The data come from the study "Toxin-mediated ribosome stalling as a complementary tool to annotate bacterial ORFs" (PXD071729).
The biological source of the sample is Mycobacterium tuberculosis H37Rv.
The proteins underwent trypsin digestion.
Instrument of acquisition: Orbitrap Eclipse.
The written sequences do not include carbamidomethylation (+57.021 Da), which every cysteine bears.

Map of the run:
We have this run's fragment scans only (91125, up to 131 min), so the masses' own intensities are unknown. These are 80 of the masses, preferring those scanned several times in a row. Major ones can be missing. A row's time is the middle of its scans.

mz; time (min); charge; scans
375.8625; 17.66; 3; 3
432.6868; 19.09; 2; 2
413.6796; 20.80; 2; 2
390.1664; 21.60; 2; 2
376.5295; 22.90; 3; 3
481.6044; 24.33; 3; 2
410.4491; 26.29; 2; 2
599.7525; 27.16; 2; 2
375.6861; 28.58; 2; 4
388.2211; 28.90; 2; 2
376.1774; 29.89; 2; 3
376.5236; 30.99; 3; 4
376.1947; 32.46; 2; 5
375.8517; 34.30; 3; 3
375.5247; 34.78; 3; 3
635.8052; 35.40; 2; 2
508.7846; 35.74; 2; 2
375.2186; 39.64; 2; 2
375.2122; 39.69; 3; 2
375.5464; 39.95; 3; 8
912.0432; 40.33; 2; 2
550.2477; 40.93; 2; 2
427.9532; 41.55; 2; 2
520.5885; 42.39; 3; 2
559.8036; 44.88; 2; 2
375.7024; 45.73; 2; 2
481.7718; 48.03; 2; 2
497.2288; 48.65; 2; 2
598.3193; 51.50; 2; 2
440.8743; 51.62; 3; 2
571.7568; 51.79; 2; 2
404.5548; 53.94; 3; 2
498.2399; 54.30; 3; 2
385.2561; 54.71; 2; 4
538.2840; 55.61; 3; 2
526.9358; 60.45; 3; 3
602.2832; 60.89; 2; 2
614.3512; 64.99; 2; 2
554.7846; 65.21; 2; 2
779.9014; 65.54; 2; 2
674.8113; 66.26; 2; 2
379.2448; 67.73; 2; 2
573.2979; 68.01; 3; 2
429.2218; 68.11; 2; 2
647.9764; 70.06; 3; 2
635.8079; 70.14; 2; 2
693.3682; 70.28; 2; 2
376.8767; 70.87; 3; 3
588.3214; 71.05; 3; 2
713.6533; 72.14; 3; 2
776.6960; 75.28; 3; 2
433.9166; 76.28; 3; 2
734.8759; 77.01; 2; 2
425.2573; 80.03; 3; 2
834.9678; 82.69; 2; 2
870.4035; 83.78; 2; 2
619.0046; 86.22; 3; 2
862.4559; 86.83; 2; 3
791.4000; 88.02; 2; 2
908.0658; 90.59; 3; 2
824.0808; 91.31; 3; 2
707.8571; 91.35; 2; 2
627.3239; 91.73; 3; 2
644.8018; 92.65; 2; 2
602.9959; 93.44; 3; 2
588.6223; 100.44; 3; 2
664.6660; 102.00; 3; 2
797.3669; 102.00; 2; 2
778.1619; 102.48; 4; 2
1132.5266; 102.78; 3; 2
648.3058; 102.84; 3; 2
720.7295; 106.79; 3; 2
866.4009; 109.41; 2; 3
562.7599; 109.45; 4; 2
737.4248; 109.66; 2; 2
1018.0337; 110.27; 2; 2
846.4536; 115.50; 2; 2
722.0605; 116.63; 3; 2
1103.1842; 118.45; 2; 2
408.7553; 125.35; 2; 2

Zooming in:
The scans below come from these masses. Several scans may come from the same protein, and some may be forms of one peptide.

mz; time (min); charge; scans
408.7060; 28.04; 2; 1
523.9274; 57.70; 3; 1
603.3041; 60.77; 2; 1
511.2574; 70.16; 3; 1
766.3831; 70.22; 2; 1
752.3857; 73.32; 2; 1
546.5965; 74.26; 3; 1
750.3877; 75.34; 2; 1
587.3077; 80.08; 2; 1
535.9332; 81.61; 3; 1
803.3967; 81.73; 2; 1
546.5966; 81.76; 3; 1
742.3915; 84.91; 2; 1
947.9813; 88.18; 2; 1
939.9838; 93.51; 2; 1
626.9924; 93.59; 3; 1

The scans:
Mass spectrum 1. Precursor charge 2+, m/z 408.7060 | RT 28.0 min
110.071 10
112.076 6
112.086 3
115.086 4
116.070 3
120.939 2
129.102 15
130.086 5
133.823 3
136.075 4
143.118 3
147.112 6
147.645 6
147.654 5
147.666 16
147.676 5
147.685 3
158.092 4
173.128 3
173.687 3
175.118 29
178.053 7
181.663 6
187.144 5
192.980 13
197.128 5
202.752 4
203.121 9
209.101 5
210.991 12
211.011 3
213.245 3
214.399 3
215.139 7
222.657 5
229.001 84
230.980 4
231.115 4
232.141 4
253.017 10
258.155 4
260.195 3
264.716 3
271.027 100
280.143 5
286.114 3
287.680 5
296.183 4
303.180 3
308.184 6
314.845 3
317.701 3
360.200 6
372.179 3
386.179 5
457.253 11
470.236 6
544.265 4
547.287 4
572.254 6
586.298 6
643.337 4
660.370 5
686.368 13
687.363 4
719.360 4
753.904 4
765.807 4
Putative peptide: MVEPGAGR (strong, 90%)
Annotated peaks: 175.118: y(1)+, 232.141: y(2)+, 303.180: y(3)+, 360.200: y(4)+, 457.253: y(5)+, 586.298: y(6)+, 231.115: b(2)+, 158.092: y(1)-NH3+, 203.121: a(2)+, 112.086: Imm-R-NH3

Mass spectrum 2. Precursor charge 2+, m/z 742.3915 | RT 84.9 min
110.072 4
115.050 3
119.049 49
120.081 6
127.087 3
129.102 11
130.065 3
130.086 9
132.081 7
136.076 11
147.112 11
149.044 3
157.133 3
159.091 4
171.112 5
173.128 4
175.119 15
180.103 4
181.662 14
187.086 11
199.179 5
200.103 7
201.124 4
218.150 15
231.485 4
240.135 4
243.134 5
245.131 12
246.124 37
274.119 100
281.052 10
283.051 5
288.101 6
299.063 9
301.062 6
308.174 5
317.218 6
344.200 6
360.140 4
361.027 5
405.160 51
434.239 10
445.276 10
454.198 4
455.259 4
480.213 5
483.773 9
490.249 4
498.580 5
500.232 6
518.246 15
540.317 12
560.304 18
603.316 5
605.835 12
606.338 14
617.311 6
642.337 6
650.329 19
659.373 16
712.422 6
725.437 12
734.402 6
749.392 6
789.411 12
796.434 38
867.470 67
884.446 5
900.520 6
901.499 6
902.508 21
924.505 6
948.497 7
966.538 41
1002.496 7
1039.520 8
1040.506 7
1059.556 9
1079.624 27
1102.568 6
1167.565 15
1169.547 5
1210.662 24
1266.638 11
Putative peptide: SWMLVAHVDQVAK (very strong, 99%)
Annotated peaks: 147.112: y(1)+, 218.150: y(2)+, 317.218: y(3)+, 445.276: y(4)+, 560.304: y(5)+, 659.373: y(6)+, 796.434: y(7)+, 867.470: y(8)+, 434.239: y(8)++, 966.538: y(9)+, 483.773: y(9)++, 1079.624: y(10)+, 540.317: y(10)++, 1210.662: y(11)+, 605.835: y(11)++, 274.119: b(2)+, 405.160: b(3)+, 518.246: b(4)+, 617.311: b(5)+, 1167.565: b(10)+, 1266.638: b(11)+, 129.102: y(1)-H2O+, 130.086: y(1)-NH3+, 201.124: y(2)-NH3+, 500.232: b(4)-H2O+, 246.124: a(2)+, 490.249: a(4)+, 171.112: int. VA, 245.131: int. ML, 308.174: int. VAH, 344.200: int. MLV, 110.072: Imm-H, 159.091: Imm-W, 606.338: y(11)++ M+1

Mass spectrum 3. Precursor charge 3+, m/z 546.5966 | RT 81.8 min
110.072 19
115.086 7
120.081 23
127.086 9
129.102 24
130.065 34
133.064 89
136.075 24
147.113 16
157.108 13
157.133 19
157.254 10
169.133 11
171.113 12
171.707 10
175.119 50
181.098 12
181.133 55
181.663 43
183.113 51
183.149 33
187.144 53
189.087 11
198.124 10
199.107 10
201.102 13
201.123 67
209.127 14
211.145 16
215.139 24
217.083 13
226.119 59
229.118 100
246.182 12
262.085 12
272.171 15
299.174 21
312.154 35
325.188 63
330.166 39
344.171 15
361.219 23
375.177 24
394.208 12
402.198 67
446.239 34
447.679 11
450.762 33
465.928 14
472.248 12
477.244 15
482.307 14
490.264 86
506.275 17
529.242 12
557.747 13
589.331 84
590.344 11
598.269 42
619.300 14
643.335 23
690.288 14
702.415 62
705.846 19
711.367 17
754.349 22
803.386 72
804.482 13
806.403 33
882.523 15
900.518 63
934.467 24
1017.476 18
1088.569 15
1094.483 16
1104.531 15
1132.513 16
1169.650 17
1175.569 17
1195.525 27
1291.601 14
Putative peptide: IDTLTCQYHLW[Dioxidation]R (strong, 85%) or anything else (very weak, 15%)
Annotated peaks: 175.119: y(1)+, 506.275: y(3)+, 643.335: y(4)+, 806.403: y(5)+, 934.467: y(6)+, 1094.483: y(7)+, 1195.525: y(8)+, 598.269: y(8)++, 229.118: b(2)+, 330.166: b(3)+, 1132.513: b(9)+, 157.108: y(1)-H2O+, 375.177: y(2)-H2O+, 1291.601: y(9)-NH3+, 754.349: y(11)-NH3++, 312.154: b(3)-H2O+, 557.747: b(9)-H2O++, 201.123: a(2)+, 110.072: Imm-H, 136.075: Imm-Y

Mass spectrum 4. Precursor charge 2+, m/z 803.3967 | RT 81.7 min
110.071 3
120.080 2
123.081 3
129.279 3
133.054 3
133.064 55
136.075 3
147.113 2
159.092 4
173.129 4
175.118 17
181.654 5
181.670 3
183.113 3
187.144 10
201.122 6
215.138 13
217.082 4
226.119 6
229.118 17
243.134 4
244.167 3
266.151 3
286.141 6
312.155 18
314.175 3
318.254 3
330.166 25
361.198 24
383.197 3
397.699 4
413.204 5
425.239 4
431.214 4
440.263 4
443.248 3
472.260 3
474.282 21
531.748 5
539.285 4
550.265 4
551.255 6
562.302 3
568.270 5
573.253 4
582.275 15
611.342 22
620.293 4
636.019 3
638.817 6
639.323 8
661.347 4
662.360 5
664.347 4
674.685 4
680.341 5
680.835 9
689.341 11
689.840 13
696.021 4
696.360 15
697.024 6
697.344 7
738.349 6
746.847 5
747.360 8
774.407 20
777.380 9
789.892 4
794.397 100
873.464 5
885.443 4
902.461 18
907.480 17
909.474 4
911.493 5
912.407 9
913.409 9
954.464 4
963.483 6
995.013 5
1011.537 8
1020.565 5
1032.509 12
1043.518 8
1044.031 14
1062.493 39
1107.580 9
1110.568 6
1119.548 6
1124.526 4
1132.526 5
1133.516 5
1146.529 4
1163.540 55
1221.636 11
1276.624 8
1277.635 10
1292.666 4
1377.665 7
Compared with scan 3, the neutral mass is about 31.99 Da lighter. The peaks in common include scan 3's b(2)+, b(3)+ and y(1)+. Shifted by that mass: that scan's y(3)+ to 474.282, y(4)+ to 611.342, y(5)+ to 774.407, y(6)+ to 902.461, y(7)+ to 1062.493.
Putative peptide: IDTLTCQYHLWR (very strong, 99%)
Annotated peaks: 175.118: y(1)+, 361.198: y(2)+, 474.282: y(3)+, 611.342: y(4)+, 774.407: y(5)+, 902.461: y(6)+, 1062.493: y(7)+, 531.748: y(7)++, 1163.540: y(8)+, 582.275: y(8)++, 1276.624: y(9)+, 638.817: y(9)++, 1377.665: y(10)+, 689.341: y(10)++, 746.847: y(11)++, 229.118: b(2)+, 330.166: b(3)+, 443.248: b(4)+, 885.443: y(6)-NH3+, 1146.529: y(8)-NH3+, 680.341: y(10)-H2O++, 680.835: y(10)-NH3++, 738.349: y(11)-NH3++, 312.155: b(3)-H2O+, 425.239: b(4)-H2O+, 201.122: a(2)+, 794.397: precursor-H2O++, 187.144: int. TL-CO, 215.138: int. TL, 217.082: int. DT, 431.214: int. DTLT, 110.071: Imm-H, 136.075: Imm-Y, 159.092: Imm-W, 639.323: y(9)++ M+1, 689.840: y(10)++ M+1, 1277.635: y(9)+ M+1
Likely interfering peptide: ELAANSLLPPCPAPR, 2+, precursor 803.43. Ions: 243.134: b(2)+, 440.263: y(4)+, 697.344: y(6)+, 907.480: y(8)+, 1020.565: y(9)+, 1221.636: y(11)+

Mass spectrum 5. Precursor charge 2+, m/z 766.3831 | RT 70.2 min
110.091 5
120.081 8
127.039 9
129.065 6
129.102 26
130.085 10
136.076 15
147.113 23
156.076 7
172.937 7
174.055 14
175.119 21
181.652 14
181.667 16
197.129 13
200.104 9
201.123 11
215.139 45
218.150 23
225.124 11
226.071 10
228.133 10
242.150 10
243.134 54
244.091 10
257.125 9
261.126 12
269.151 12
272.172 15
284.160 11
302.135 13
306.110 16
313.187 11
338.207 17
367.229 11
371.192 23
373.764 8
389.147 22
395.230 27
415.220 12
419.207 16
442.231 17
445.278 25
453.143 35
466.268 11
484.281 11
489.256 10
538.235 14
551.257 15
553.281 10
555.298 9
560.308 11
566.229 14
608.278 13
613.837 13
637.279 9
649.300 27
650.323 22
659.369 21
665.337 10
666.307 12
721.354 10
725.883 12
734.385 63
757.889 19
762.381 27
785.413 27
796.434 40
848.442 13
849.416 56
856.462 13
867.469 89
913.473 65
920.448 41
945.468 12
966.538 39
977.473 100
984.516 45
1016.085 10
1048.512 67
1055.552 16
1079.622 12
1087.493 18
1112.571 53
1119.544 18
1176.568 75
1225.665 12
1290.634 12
Compared with scan 2, the neutral mass is about 47.98 Da heavier. The peaks in common include that scan's y(2)+, y(4)+, y(5)+, y(6)+, y(7)+, y(8)+, y(9)+ and y(10)+. Shifted by that mass: that scan's b(3)+ to 453.143, b(4)+ to 566.229.
Putative peptide: SW[Dioxidation]M[Oxidation]LVAHVDQVAK (strong, 90%)
Annotated peaks: 147.113: y(1)+, 218.150: y(2)+, 445.278: y(4)+, 560.308: y(5)+, 659.369: y(6)+, 796.434: y(7)+, 867.469: y(8)+, 966.538: y(9)+, 1079.622: y(10)+, 613.837: y(11)++, 306.110: b(2)+, 453.143: b(3)+, 566.229: b(4)+, 1087.493: b(9)+, 608.278: b(10)++, 129.102: y(1)-H2O+, 130.085: y(1)-NH3+, 201.123: y(2)-NH3+, 389.147: b(3)-CH4SO+, 649.300: b(11)-NH3++, 538.235: a(4)+, 734.385: precursor-CH4SO++, 442.231: int. VDQV

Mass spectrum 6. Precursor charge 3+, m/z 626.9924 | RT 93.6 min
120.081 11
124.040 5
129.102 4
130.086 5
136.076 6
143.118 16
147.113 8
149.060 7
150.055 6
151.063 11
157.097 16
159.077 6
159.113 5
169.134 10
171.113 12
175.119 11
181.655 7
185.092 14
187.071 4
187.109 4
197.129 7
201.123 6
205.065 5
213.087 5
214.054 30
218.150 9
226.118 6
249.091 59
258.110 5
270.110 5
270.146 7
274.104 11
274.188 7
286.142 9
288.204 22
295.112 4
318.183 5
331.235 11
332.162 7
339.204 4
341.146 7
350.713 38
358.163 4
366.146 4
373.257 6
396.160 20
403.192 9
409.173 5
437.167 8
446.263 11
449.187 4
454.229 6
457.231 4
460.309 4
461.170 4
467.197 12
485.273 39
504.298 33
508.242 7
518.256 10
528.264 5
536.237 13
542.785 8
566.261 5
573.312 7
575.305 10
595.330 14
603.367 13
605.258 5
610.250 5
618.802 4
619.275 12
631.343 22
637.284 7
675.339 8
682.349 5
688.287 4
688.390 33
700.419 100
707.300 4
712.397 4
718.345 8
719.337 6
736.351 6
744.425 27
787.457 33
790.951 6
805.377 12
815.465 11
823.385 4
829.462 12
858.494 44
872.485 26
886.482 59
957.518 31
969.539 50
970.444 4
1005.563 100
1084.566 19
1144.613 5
Putative peptide: TGDYVTVSVAGEPVMVVR (very strong, 99%)
Annotated peaks: 175.119: y(1)+, 274.188: y(2)+, 373.257: y(3)+, 504.298: y(4)+, 603.367: y(5)+, 700.419: y(6)+, 350.713: y(6)++, 829.462: y(7)+, 886.482: y(8)+, 957.518: y(9)+, 159.077: b(2)+, 274.104: b(3)+, 437.167: b(4)+, 536.237: b(5)+, 637.284: b(6)+, 736.351: b(7)+, 823.385: b(8)+, 619.275: b(6)-H2O+, 718.345: b(7)-H2O+, 805.377: b(8)-H2O+, 409.173: a(4)+, 508.242: a(5)+, 258.110: int. AGE, 136.076: Imm-Y
Likely interfering peptide: TM[Oxidation]FAVLEDIAK, 2+, precursor 627.33. Ions: 147.113: y(1)+, 218.150: y(2)+, 249.091: b(2)+, 331.235: y(3)+, 396.160: b(3)+, 446.263: y(4)+, 467.197: b(4)+, 566.261: b(5)+, 575.305: y(5)+, 688.390: y(6)+, 787.457: y(7)+, 858.494: y(8)+, 1005.563: y(9)+

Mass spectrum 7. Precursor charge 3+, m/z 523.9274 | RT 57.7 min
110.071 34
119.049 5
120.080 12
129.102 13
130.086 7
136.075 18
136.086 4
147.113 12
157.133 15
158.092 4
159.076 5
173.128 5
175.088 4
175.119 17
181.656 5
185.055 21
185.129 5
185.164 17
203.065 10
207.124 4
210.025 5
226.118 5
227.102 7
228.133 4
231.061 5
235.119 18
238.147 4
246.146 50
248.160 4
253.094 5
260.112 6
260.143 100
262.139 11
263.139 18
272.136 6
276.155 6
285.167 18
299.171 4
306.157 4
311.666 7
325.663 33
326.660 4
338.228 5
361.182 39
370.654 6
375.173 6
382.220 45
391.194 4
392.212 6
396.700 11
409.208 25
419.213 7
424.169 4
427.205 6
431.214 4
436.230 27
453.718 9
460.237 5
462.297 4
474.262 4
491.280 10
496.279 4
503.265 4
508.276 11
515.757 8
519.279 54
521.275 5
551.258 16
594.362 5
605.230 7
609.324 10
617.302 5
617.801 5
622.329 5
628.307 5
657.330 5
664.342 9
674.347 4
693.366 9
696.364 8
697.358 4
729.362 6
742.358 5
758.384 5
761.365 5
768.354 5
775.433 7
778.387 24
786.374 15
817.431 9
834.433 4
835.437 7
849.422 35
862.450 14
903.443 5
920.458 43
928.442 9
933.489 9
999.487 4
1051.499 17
Putative peptide: RGAPHMAANLDFNR (very strong, 99%)
Annotated peaks: 175.119: y(1)+, 436.230: y(3)+, 551.258: y(4)+, 664.342: y(5)+, 778.387: y(6)+, 849.422: y(7)+, 920.458: y(8)+, 1051.499: y(9)+, 285.167: b(3)+, 382.220: b(4)+, 519.279: b(5)+, 260.143: b(5)++, 325.663: b(6)++, 361.182: b(7)++, 396.700: b(8)++, 453.718: b(9)++, 158.092: y(1)-NH3+, 272.136: y(2)-NH3+, 761.365: y(6)-NH3+, 207.124: int. PH-CO, 226.118: int. GAP, 228.133: int. NL, 235.119: int. PH, 299.171: int. ANL, 306.157: int. APH, 110.071: Imm-H, 120.080: Imm-F

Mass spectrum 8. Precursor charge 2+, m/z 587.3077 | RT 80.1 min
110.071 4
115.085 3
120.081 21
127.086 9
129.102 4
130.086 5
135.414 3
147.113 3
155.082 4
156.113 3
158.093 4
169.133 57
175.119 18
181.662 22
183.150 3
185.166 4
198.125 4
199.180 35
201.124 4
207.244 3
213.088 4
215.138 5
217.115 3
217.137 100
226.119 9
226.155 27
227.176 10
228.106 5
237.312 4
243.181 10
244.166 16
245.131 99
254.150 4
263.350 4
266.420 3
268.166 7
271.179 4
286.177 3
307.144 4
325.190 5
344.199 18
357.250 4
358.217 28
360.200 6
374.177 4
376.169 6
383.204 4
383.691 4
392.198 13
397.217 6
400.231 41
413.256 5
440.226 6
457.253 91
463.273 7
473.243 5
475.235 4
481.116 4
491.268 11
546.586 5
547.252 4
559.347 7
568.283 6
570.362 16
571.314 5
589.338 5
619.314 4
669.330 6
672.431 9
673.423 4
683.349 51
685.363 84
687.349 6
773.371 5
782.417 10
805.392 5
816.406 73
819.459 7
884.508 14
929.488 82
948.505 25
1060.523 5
Against scan 1, the neutral mass is about 357.20 Da heavier. Recurring here: scan 1's y(1)+, y(4)+ and y(5)+.
Putative peptide: LMLMVEPGAGR (very strong, 99%)
Annotated peaks: 175.119: y(1)+, 360.200: y(4)+, 457.253: y(5)+, 685.363: y(7)+, 816.406: y(8)+, 929.488: y(9)+, 1060.523: y(10)+, 245.131: b(2)+, 358.217: b(3)+, 158.093: y(1)-NH3+, 440.226: y(5)-NH3+, 568.283: y(6)-H2O+, 217.137: a(2)+, 127.086: int. PG-CO, 155.082: int. PG, 226.119: int. PGA, 344.199: int. LMV, 473.243: int. LMVE

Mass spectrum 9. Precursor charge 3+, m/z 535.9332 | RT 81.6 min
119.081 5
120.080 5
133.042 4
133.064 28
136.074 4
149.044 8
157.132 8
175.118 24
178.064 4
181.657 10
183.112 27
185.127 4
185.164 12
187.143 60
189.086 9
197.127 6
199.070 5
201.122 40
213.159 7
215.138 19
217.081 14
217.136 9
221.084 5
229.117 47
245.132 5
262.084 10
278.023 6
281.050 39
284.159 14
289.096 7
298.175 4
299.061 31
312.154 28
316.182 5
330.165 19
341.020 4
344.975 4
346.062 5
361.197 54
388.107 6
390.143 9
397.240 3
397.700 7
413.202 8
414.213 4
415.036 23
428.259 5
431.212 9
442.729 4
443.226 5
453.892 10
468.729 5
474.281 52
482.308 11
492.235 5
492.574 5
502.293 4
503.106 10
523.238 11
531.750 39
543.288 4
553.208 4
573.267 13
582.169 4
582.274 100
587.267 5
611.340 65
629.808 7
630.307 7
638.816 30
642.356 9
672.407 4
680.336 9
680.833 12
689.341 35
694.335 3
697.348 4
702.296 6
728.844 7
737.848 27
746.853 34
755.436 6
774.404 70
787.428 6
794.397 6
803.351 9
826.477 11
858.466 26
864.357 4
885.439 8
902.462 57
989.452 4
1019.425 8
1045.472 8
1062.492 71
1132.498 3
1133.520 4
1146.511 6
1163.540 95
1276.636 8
Same neutral mass as scan 4, at another charge and at about the same time. The peaks in common include scan 4's y(6)+, y(7)+, y(7)++, y(8)+, y(8)++, y(9)++, y(10)++ and y(11)++.
Putative peptide: IDTLTCQYHLWR (very strong, 99%)
Annotated peaks: 175.118: y(1)+, 361.197: y(2)+, 474.281: y(3)+, 611.340: y(4)+, 774.404: y(5)+, 902.462: y(6)+, 1062.492: y(7)+, 531.750: y(7)++, 1163.540: y(8)+, 582.274: y(8)++, 638.816: y(9)++, 689.341: y(10)++, 746.853: y(11)++, 229.117: b(2)+, 330.165: b(3)+, 1132.498: b(9)+, 885.439: y(6)-NH3+, 443.226: y(6)-NH3++, 1045.472: y(7)-NH3+, 523.238: y(7)-NH3++, 1146.511: y(8)-NH3+, 573.267: y(8)-H2O++, 629.808: y(9)-H2O++, 630.307: y(9)-NH3++, 680.336: y(10)-H2O++, 737.848: y(11)-H2O++, 312.154: b(3)-H2O+, 201.122: a(2)+, 187.143: int. TL-CO, 189.086: int. DT-CO, 197.127: int. TL-H2O, 199.070: int. DT-H2O, 215.138: int. TL, 217.081: int. DT, 262.084: int. TC, 289.096: int. CQ, 390.143: int. TCQ, 414.213: int. YHL, 431.212: int. DTLT, 553.208: int. TCQY, 133.042: Imm-C(cam), 136.074: Imm-Y, 680.833: y(10)-H2O++ M+1

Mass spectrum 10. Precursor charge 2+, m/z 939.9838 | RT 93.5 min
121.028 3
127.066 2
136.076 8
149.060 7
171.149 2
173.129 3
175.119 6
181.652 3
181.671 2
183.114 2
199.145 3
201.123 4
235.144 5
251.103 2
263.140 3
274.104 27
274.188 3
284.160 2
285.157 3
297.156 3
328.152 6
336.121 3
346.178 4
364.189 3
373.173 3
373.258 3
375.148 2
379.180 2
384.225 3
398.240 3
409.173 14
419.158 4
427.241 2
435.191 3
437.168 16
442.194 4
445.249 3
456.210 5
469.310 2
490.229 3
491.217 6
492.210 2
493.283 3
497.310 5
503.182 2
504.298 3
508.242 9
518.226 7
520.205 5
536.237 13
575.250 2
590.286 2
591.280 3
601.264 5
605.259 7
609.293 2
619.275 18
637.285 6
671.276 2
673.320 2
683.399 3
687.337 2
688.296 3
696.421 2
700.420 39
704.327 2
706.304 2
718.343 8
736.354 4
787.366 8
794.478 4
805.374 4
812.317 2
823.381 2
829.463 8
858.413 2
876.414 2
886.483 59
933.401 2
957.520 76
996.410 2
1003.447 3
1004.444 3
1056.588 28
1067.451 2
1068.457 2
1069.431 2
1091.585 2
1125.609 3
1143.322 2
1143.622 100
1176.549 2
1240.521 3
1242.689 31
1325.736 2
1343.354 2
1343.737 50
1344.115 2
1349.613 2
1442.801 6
Same neutral mass as scan 6, in a different charge state and at about the same time. Recurring here: scan 6's y(1)+, y(2)+, y(3)+, y(4)+, y(6)+, y(7)+, y(8)+ and y(9)+.
Putative peptide: TGDYVTVSVAGEPVMVVR (very strong, 99%)
Annotated peaks: 175.119: y(1)+, 274.188: y(2)+, 373.258: y(3)+, 504.298: y(4)+, 700.420: y(6)+, 829.463: y(7)+, 886.483: y(8)+, 957.520: y(9)+, 1056.588: y(10)+, 1143.622: y(11)+, 1242.689: y(12)+, 1343.737: y(13)+, 1442.801: y(14)+, 274.104: b(3)+, 437.168: b(4)+, 536.237: b(5)+, 637.285: b(6)+, 736.354: b(7)+, 823.381: b(8)+, 683.399: y(6)-NH3+, 1125.609: y(11)-H2O+, 1325.736: y(13)-H2O+, 419.158: b(4)-H2O+, 518.226: b(5)-H2O+, 619.275: b(6)-H2O+, 718.343: b(7)-H2O+, 805.374: b(8)-H2O+, 409.173: a(4)+, 508.242: a(5)+, 609.293: a(6)+, 173.129: int. VT-CO, 183.114: int. VT-H2O, 201.123: int. VT, 235.144: int. YV-CO, 263.140: int. YV, 336.121: int. GDY, 346.178: int. YVT-H2O, 364.189: int. YVT, 427.241: int. PVMV, 435.191: int. GDYV, 136.076: Imm-Y
Likely interfering peptide: VVGQLPTVPAQLTVTATAANATDTDM[Oxidation]GR, 3+, precursor 938.81. Ions: 199.145: b(2)+, 384.225: b(4)+, 497.310: b(5)+, 794.478: b(8)+, 996.410: y(9)+, 1067.451: y(10)+

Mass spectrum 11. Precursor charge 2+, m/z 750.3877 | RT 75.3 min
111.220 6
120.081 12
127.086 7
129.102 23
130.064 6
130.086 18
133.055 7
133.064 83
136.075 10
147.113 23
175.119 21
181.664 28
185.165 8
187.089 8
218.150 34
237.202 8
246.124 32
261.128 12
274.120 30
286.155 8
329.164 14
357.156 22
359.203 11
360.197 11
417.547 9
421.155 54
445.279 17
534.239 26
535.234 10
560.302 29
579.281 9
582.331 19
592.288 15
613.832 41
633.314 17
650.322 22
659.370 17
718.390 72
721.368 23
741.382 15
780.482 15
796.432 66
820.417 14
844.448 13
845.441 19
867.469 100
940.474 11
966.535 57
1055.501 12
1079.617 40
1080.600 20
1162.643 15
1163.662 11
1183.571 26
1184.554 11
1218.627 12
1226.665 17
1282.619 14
Compared with scan 2, the neutral mass is about 15.99 Da heavier. Recurring here: scan 2's y(2)+, y(4)+, y(5)+, y(6)+, y(7)+, y(8)+, y(9)+ and y(10)+. Moved by the same mass: that scan's b(3)+ to 421.155, b(4)+ to 534.239, b(5)+ to 633.314, b(10)+ to 1183.571, b(11)+ to 1282.619.
Putative peptide: SWM[Oxidation]LVAHVDQVAK (very strong, 99%)
Annotated peaks: 147.113: y(1)+, 218.150: y(2)+, 445.279: y(4)+, 560.302: y(5)+, 659.370: y(6)+, 796.432: y(7)+, 867.469: y(8)+, 966.535: y(9)+, 1079.617: y(10)+, 1226.665: y(11)+, 613.832: y(11)++, 274.120: b(2)+, 421.155: b(3)+, 534.239: b(4)+, 633.314: b(5)+, 940.474: b(8)+, 1055.501: b(9)+, 1183.571: b(10)+, 592.288: b(10)++, 1282.619: b(11)+, 129.102: y(1)-H2O+, 130.086: y(1)-NH3+, 357.156: b(3)-CH4SO+, 1218.627: b(11)-CH4SO+, 246.124: a(2)+, 718.390: precursor-CH4SO++, 741.382: precursor-H2O++, 261.128: int. M[Oxidation]L, 360.197: int. M[Oxidation]LV

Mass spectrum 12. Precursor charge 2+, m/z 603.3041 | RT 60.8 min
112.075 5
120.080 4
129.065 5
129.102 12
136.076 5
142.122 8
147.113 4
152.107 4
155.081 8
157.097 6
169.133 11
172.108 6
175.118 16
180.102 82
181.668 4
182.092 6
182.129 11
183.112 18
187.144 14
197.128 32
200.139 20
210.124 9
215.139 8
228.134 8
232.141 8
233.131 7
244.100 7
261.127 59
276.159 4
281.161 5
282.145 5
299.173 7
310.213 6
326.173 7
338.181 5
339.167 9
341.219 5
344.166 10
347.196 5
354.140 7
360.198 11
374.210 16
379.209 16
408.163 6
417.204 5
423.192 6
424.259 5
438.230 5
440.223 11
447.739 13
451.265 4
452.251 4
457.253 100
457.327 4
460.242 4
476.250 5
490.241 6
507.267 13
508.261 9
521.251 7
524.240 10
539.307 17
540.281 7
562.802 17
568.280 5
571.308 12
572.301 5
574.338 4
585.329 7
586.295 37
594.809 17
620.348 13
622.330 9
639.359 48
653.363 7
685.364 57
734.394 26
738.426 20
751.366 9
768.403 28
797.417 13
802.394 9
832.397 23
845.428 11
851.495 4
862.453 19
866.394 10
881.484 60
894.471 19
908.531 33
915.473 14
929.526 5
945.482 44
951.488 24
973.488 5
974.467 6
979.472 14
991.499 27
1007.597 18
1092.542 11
Against scan 8, this peptide measures about 31.99 Da heavier. Shared peaks include scan 8's y(1)+, y(4)+, y(5)+ and y(7)+.
Putative peptide: LM[Oxidation]LM[Oxidation]VEPGAGR (very strong, 99%)
Annotated peaks: 175.118: y(1)+, 232.141: y(2)+, 360.198: y(4)+, 457.253: y(5)+, 586.295: y(6)+, 685.364: y(7)+, 832.397: y(8)+, 945.482: y(9)+, 261.127: b(2)+, 374.210: b(3)+, 521.251: b(4)+, 974.467: b(9)+, 440.223: y(5)-NH3+, 568.280: y(6)-H2O+, 768.403: y(8)-CH4SO+, 881.484: y(9)-CH4SO+, 197.128: b(2)-CH4SO+, 310.213: b(3)-CH4SO+, 233.131: a(2)+, 571.308: precursor-CH4SO++, 326.173: int. VEP, 408.163: int. M[Oxidation]LM[Oxidation]
Likely interfering peptide: LTEQNLQGFR, 2+, precursor 603.32. Ions: 215.139: b(2)+, 379.209: y(3)+, 507.267: y(4)+, 620.348: y(5)+, 734.394: y(6)+, 862.453: y(7)+, 991.499: y(8)+, 1092.542: y(9)+

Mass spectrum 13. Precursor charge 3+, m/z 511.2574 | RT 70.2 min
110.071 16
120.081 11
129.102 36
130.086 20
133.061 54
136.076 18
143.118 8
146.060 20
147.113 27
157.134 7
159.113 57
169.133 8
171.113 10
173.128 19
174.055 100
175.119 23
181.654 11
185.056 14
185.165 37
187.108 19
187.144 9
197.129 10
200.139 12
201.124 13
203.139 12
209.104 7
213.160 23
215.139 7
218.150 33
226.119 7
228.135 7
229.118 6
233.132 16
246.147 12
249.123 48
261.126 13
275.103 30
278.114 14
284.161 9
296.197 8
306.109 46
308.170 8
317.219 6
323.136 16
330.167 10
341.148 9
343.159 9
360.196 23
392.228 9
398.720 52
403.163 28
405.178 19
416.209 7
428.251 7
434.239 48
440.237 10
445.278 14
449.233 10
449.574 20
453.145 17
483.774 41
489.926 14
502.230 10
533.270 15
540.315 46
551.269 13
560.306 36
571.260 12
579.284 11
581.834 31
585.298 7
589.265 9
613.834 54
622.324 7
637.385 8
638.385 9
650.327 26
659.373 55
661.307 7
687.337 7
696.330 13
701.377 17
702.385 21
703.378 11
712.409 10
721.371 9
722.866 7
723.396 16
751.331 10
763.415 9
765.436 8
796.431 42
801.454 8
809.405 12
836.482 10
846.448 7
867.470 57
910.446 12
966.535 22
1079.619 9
The same neutral mass as scan 5, in a different charge state and at about the same time. Recurring here: scan 5's y(4)+, y(5)+, y(6)+, y(7)+, y(8)+, y(9)+, y(10)+ and y(11)++.
Putative peptide: SW[Dioxidation]M[Oxidation]LVAHVDQVAK (strong, 90%)
Annotated peaks: 147.113: y(1)+, 218.150: y(2)+, 317.219: y(3)+, 159.113: y(3)++, 445.278: y(4)+, 560.306: y(5)+, 659.373: y(6)+, 796.431: y(7)+, 398.720: y(7)++, 867.470: y(8)+, 434.239: y(8)++, 966.535: y(9)+, 483.774: y(9)++, 1079.619: y(10)+, 540.315: y(10)++, 613.834: y(11)++, 722.866: y(12)++, 306.109: b(2)+, 453.145: b(3)+, 129.102: y(1)-H2O+, 130.086: y(1)-NH3+, 200.139: y(2)-H2O+, 201.124: y(2)-NH3+, 428.251: y(4)-NH3+, 581.834: y(11)-CH4SO++, 502.230: b(4)-CH4SO+, 278.114: a(2)+, 489.926: precursor-CH4SO+++, 308.170: int. VAH, 343.159: int. VDQ, 360.196: int. M[Oxidation]LV, 110.071: Imm-H

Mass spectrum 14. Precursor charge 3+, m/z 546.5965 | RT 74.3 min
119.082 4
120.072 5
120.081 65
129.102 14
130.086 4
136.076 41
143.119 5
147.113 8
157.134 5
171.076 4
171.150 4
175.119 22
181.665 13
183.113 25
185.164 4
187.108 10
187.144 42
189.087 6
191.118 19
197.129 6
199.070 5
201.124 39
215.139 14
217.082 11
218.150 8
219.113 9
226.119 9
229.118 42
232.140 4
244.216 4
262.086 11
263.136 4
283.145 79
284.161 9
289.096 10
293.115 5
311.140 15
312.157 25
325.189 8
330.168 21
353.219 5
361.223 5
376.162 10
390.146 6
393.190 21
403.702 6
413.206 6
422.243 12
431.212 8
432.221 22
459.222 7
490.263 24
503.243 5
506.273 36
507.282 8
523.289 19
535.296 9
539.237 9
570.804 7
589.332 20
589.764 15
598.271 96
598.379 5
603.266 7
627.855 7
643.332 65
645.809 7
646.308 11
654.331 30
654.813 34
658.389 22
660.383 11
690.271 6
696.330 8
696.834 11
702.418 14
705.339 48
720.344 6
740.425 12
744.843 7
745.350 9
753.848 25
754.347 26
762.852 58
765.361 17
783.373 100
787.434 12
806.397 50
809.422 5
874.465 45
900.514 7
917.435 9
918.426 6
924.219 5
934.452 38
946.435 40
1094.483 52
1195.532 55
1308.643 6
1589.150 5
Same precursor as scan 3, but 8 min earlier. The peaks in common include that scan's y(1)+, y(3)+, y(4)+, y(5)+, y(6)+, y(7)+, y(8)+ and y(8)++.
Putative peptide: IDTLTCQYHLW[Dioxidation]R (strong, 90%)
Annotated peaks: 175.119: y(1)+, 393.190: y(2)+, 506.273: y(3)+, 643.332: y(4)+, 806.397: y(5)+, 403.702: y(5)++, 934.452: y(6)+, 1094.483: y(7)+, 1195.532: y(8)+, 598.271: y(8)++, 654.813: y(9)++, 705.339: y(10)++, 762.852: y(11)++, 229.118: b(2)+, 330.168: b(3)+, 376.162: y(2)-NH3+, 917.435: y(6)-NH3+, 459.222: y(6)-NH3++, 539.237: y(7)-NH3++, 589.764: y(8)-NH3++, 645.809: y(9)-H2O++, 696.330: y(10)-H2O++, 753.848: y(11)-H2O++, 312.157: b(3)-H2O+, 201.124: a(2)+, 187.144: int. TL-CO, 189.087: int. DT-CO, 197.129: int. TL-H2O, 199.070: int. DT-H2O, 215.139: int. TL, 217.082: int. DT, 262.086: int. TC, 289.096: int. CQ, 390.146: int. TCQ, 431.212: int. DTLT, 136.076: Imm-Y, 696.834: y(10)-H2O++ M+1, 754.347: y(11)-H2O++ M+1

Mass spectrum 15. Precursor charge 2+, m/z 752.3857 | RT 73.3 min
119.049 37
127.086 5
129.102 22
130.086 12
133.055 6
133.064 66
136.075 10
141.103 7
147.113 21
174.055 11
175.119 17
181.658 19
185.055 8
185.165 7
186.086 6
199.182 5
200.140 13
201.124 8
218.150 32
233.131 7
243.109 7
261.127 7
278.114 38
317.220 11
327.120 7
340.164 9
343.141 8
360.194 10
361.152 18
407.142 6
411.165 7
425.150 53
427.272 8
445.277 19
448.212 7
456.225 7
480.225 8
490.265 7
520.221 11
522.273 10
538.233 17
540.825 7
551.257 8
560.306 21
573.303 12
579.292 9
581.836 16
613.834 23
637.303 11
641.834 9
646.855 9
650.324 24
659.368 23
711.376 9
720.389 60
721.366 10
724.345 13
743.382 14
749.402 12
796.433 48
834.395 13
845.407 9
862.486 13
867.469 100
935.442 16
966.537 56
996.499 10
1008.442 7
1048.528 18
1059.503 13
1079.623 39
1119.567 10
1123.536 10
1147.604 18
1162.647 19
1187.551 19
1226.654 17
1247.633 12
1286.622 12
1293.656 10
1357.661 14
Relative to scan 11, the neutral mass is about 4.00 Da heavier. Shared peaks include that scan's y(5)+, y(6)+, y(7)+, y(8)+, y(9)+, y(10)+, y(11)+ and y(11)++. Moved by the same mass: scan 11's b(2)+ to 278.114, b(3)+ to 425.150, b(4)+ to 538.233, b(5)+ to 637.303, b(9)+ to 1059.503.
Putative peptide: SW[Trp->Kynurenin]M[Oxidation]LVAHVDQVAK (strong, 90%)
Annotated peaks: 147.113: y(1)+, 218.150: y(2)+, 317.220: y(3)+, 445.277: y(4)+, 560.306: y(5)+, 659.368: y(6)+, 796.433: y(7)+, 867.469: y(8)+, 966.537: y(9)+, 1079.623: y(10)+, 1226.654: y(11)+, 613.834: y(11)++, 278.114: b(2)+, 425.150: b(3)+, 538.233: b(4)+, 637.303: b(5)+, 845.407: b(7)+, 1059.503: b(9)+, 1187.551: b(10)+, 1286.622: b(11)+, 1357.661: b(12)+, 129.102: y(1)-H2O+, 130.086: y(1)-NH3+, 200.140: y(2)-H2O+, 201.124: y(2)-NH3+, 581.836: y(11)-CH4SO++, 361.152: b(3)-CH4SO+, 407.142: b(3)-H2O+, 520.221: b(4)-H2O+, 573.303: b(5)-CH4SO+, 1293.656: b(12)-CH4SO+, 720.389: precursor-CH4SO++, 743.382: precursor-H2O++, 233.131: int. M[Oxidation]L-CO, 261.127: int. M[Oxidation]L, 360.194: int. M[Oxidation]LV

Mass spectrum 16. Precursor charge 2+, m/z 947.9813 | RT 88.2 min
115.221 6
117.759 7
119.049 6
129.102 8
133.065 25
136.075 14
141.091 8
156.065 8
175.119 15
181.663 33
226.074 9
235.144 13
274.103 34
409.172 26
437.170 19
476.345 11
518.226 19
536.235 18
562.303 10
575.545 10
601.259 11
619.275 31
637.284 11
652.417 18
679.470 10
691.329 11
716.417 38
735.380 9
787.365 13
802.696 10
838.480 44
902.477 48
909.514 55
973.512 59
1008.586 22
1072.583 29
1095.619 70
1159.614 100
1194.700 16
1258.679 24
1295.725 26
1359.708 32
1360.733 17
Against scan 6, this peptide measures about 15.99 Da heavier. The peaks in common include that scan's b(3)+, b(4)+, b(5)+, b(6)+ and y(1)+. Shifted by that mass: that scan's y(6)+ to 716.417, y(8)+ to 902.477, y(9)+ to 973.512.
Putative peptide: TGDYVTVSVAGEPVM[Oxidation]VVR (very strong, 99%)
Annotated peaks: 175.119: y(1)+, 716.417: y(6)+, 902.477: y(8)+, 973.512: y(9)+, 1072.583: y(10)+, 1159.614: y(11)+, 1258.679: y(12)+, 274.103: b(3)+, 437.170: b(4)+, 536.235: b(5)+, 637.284: b(6)+, 652.417: y(6)-CH4SO+, 838.480: y(8)-CH4SO+, 909.514: y(9)-CH4SO+, 1008.586: y(10)-CH4SO+, 1095.619: y(11)-CH4SO+, 1295.725: y(13)-CH4SO+, 518.226: b(5)-H2O+, 619.275: b(6)-H2O+, 409.172: a(4)+, 136.075: Imm-Y

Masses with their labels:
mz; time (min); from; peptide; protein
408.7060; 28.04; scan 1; MVEPGAGR; Possible dioxygenase (O53311)
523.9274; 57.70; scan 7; RGAPHMAANLDFNR; Possible dioxygenase (O53311)
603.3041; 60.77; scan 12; LM[Oxidation]LM[Oxidation]VEPGAGR; Possible dioxygenase (O53311)
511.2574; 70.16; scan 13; SW[Dioxidation]M[Oxidation]LVAHVDQVAK; Possible dioxygenase (O53311)
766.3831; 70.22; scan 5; SW[Dioxidation]M[Oxidation]LVAHVDQVAK; Possible dioxygenase (O53311)
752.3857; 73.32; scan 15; SW[Trp->Kynurenin]M[Oxidation]LVAHVDQVAK; Possible dioxygenase (O53311)
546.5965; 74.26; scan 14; IDTLTCQYHLW[Dioxidation]R; Possible dioxygenase (O53311)
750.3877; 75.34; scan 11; SWM[Oxidation]LVAHVDQVAK; Possible dioxygenase (O53311)
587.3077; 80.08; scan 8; LMLMVEPGAGR; Possible dioxygenase (O53311)
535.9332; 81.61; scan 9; IDTLTCQYHLWR; Possible dioxygenase (O53311)
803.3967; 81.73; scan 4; IDTLTCQYHLWR; Possible dioxygenase (O53311)
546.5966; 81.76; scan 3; IDTLTCQYHLW[Dioxidation]R; Possible dioxygenase (O53311)
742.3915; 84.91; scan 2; SWMLVAHVDQVAK; Possible dioxygenase (O53311)
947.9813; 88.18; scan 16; TGDYVTVSVAGEPVM[Oxidation]VVR; Possible dioxygenase (O53311)
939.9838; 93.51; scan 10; TGDYVTVSVAGEPVMVVR; Possible dioxygenase (O53311)
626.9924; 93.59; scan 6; TGDYVTVSVAGEPVMVVR; Possible dioxygenase (O53311)

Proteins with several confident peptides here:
- Scans 1, 2, 3, 4, 5, 6, 7, 8, 9, 10, 11, 12, 13, 14, 15 and 16: 6 peptides of Possible dioxygenase (Rv3161c, O53311). These scans cover residues 52-82, 99-121 and 129-142 of its 382 residues.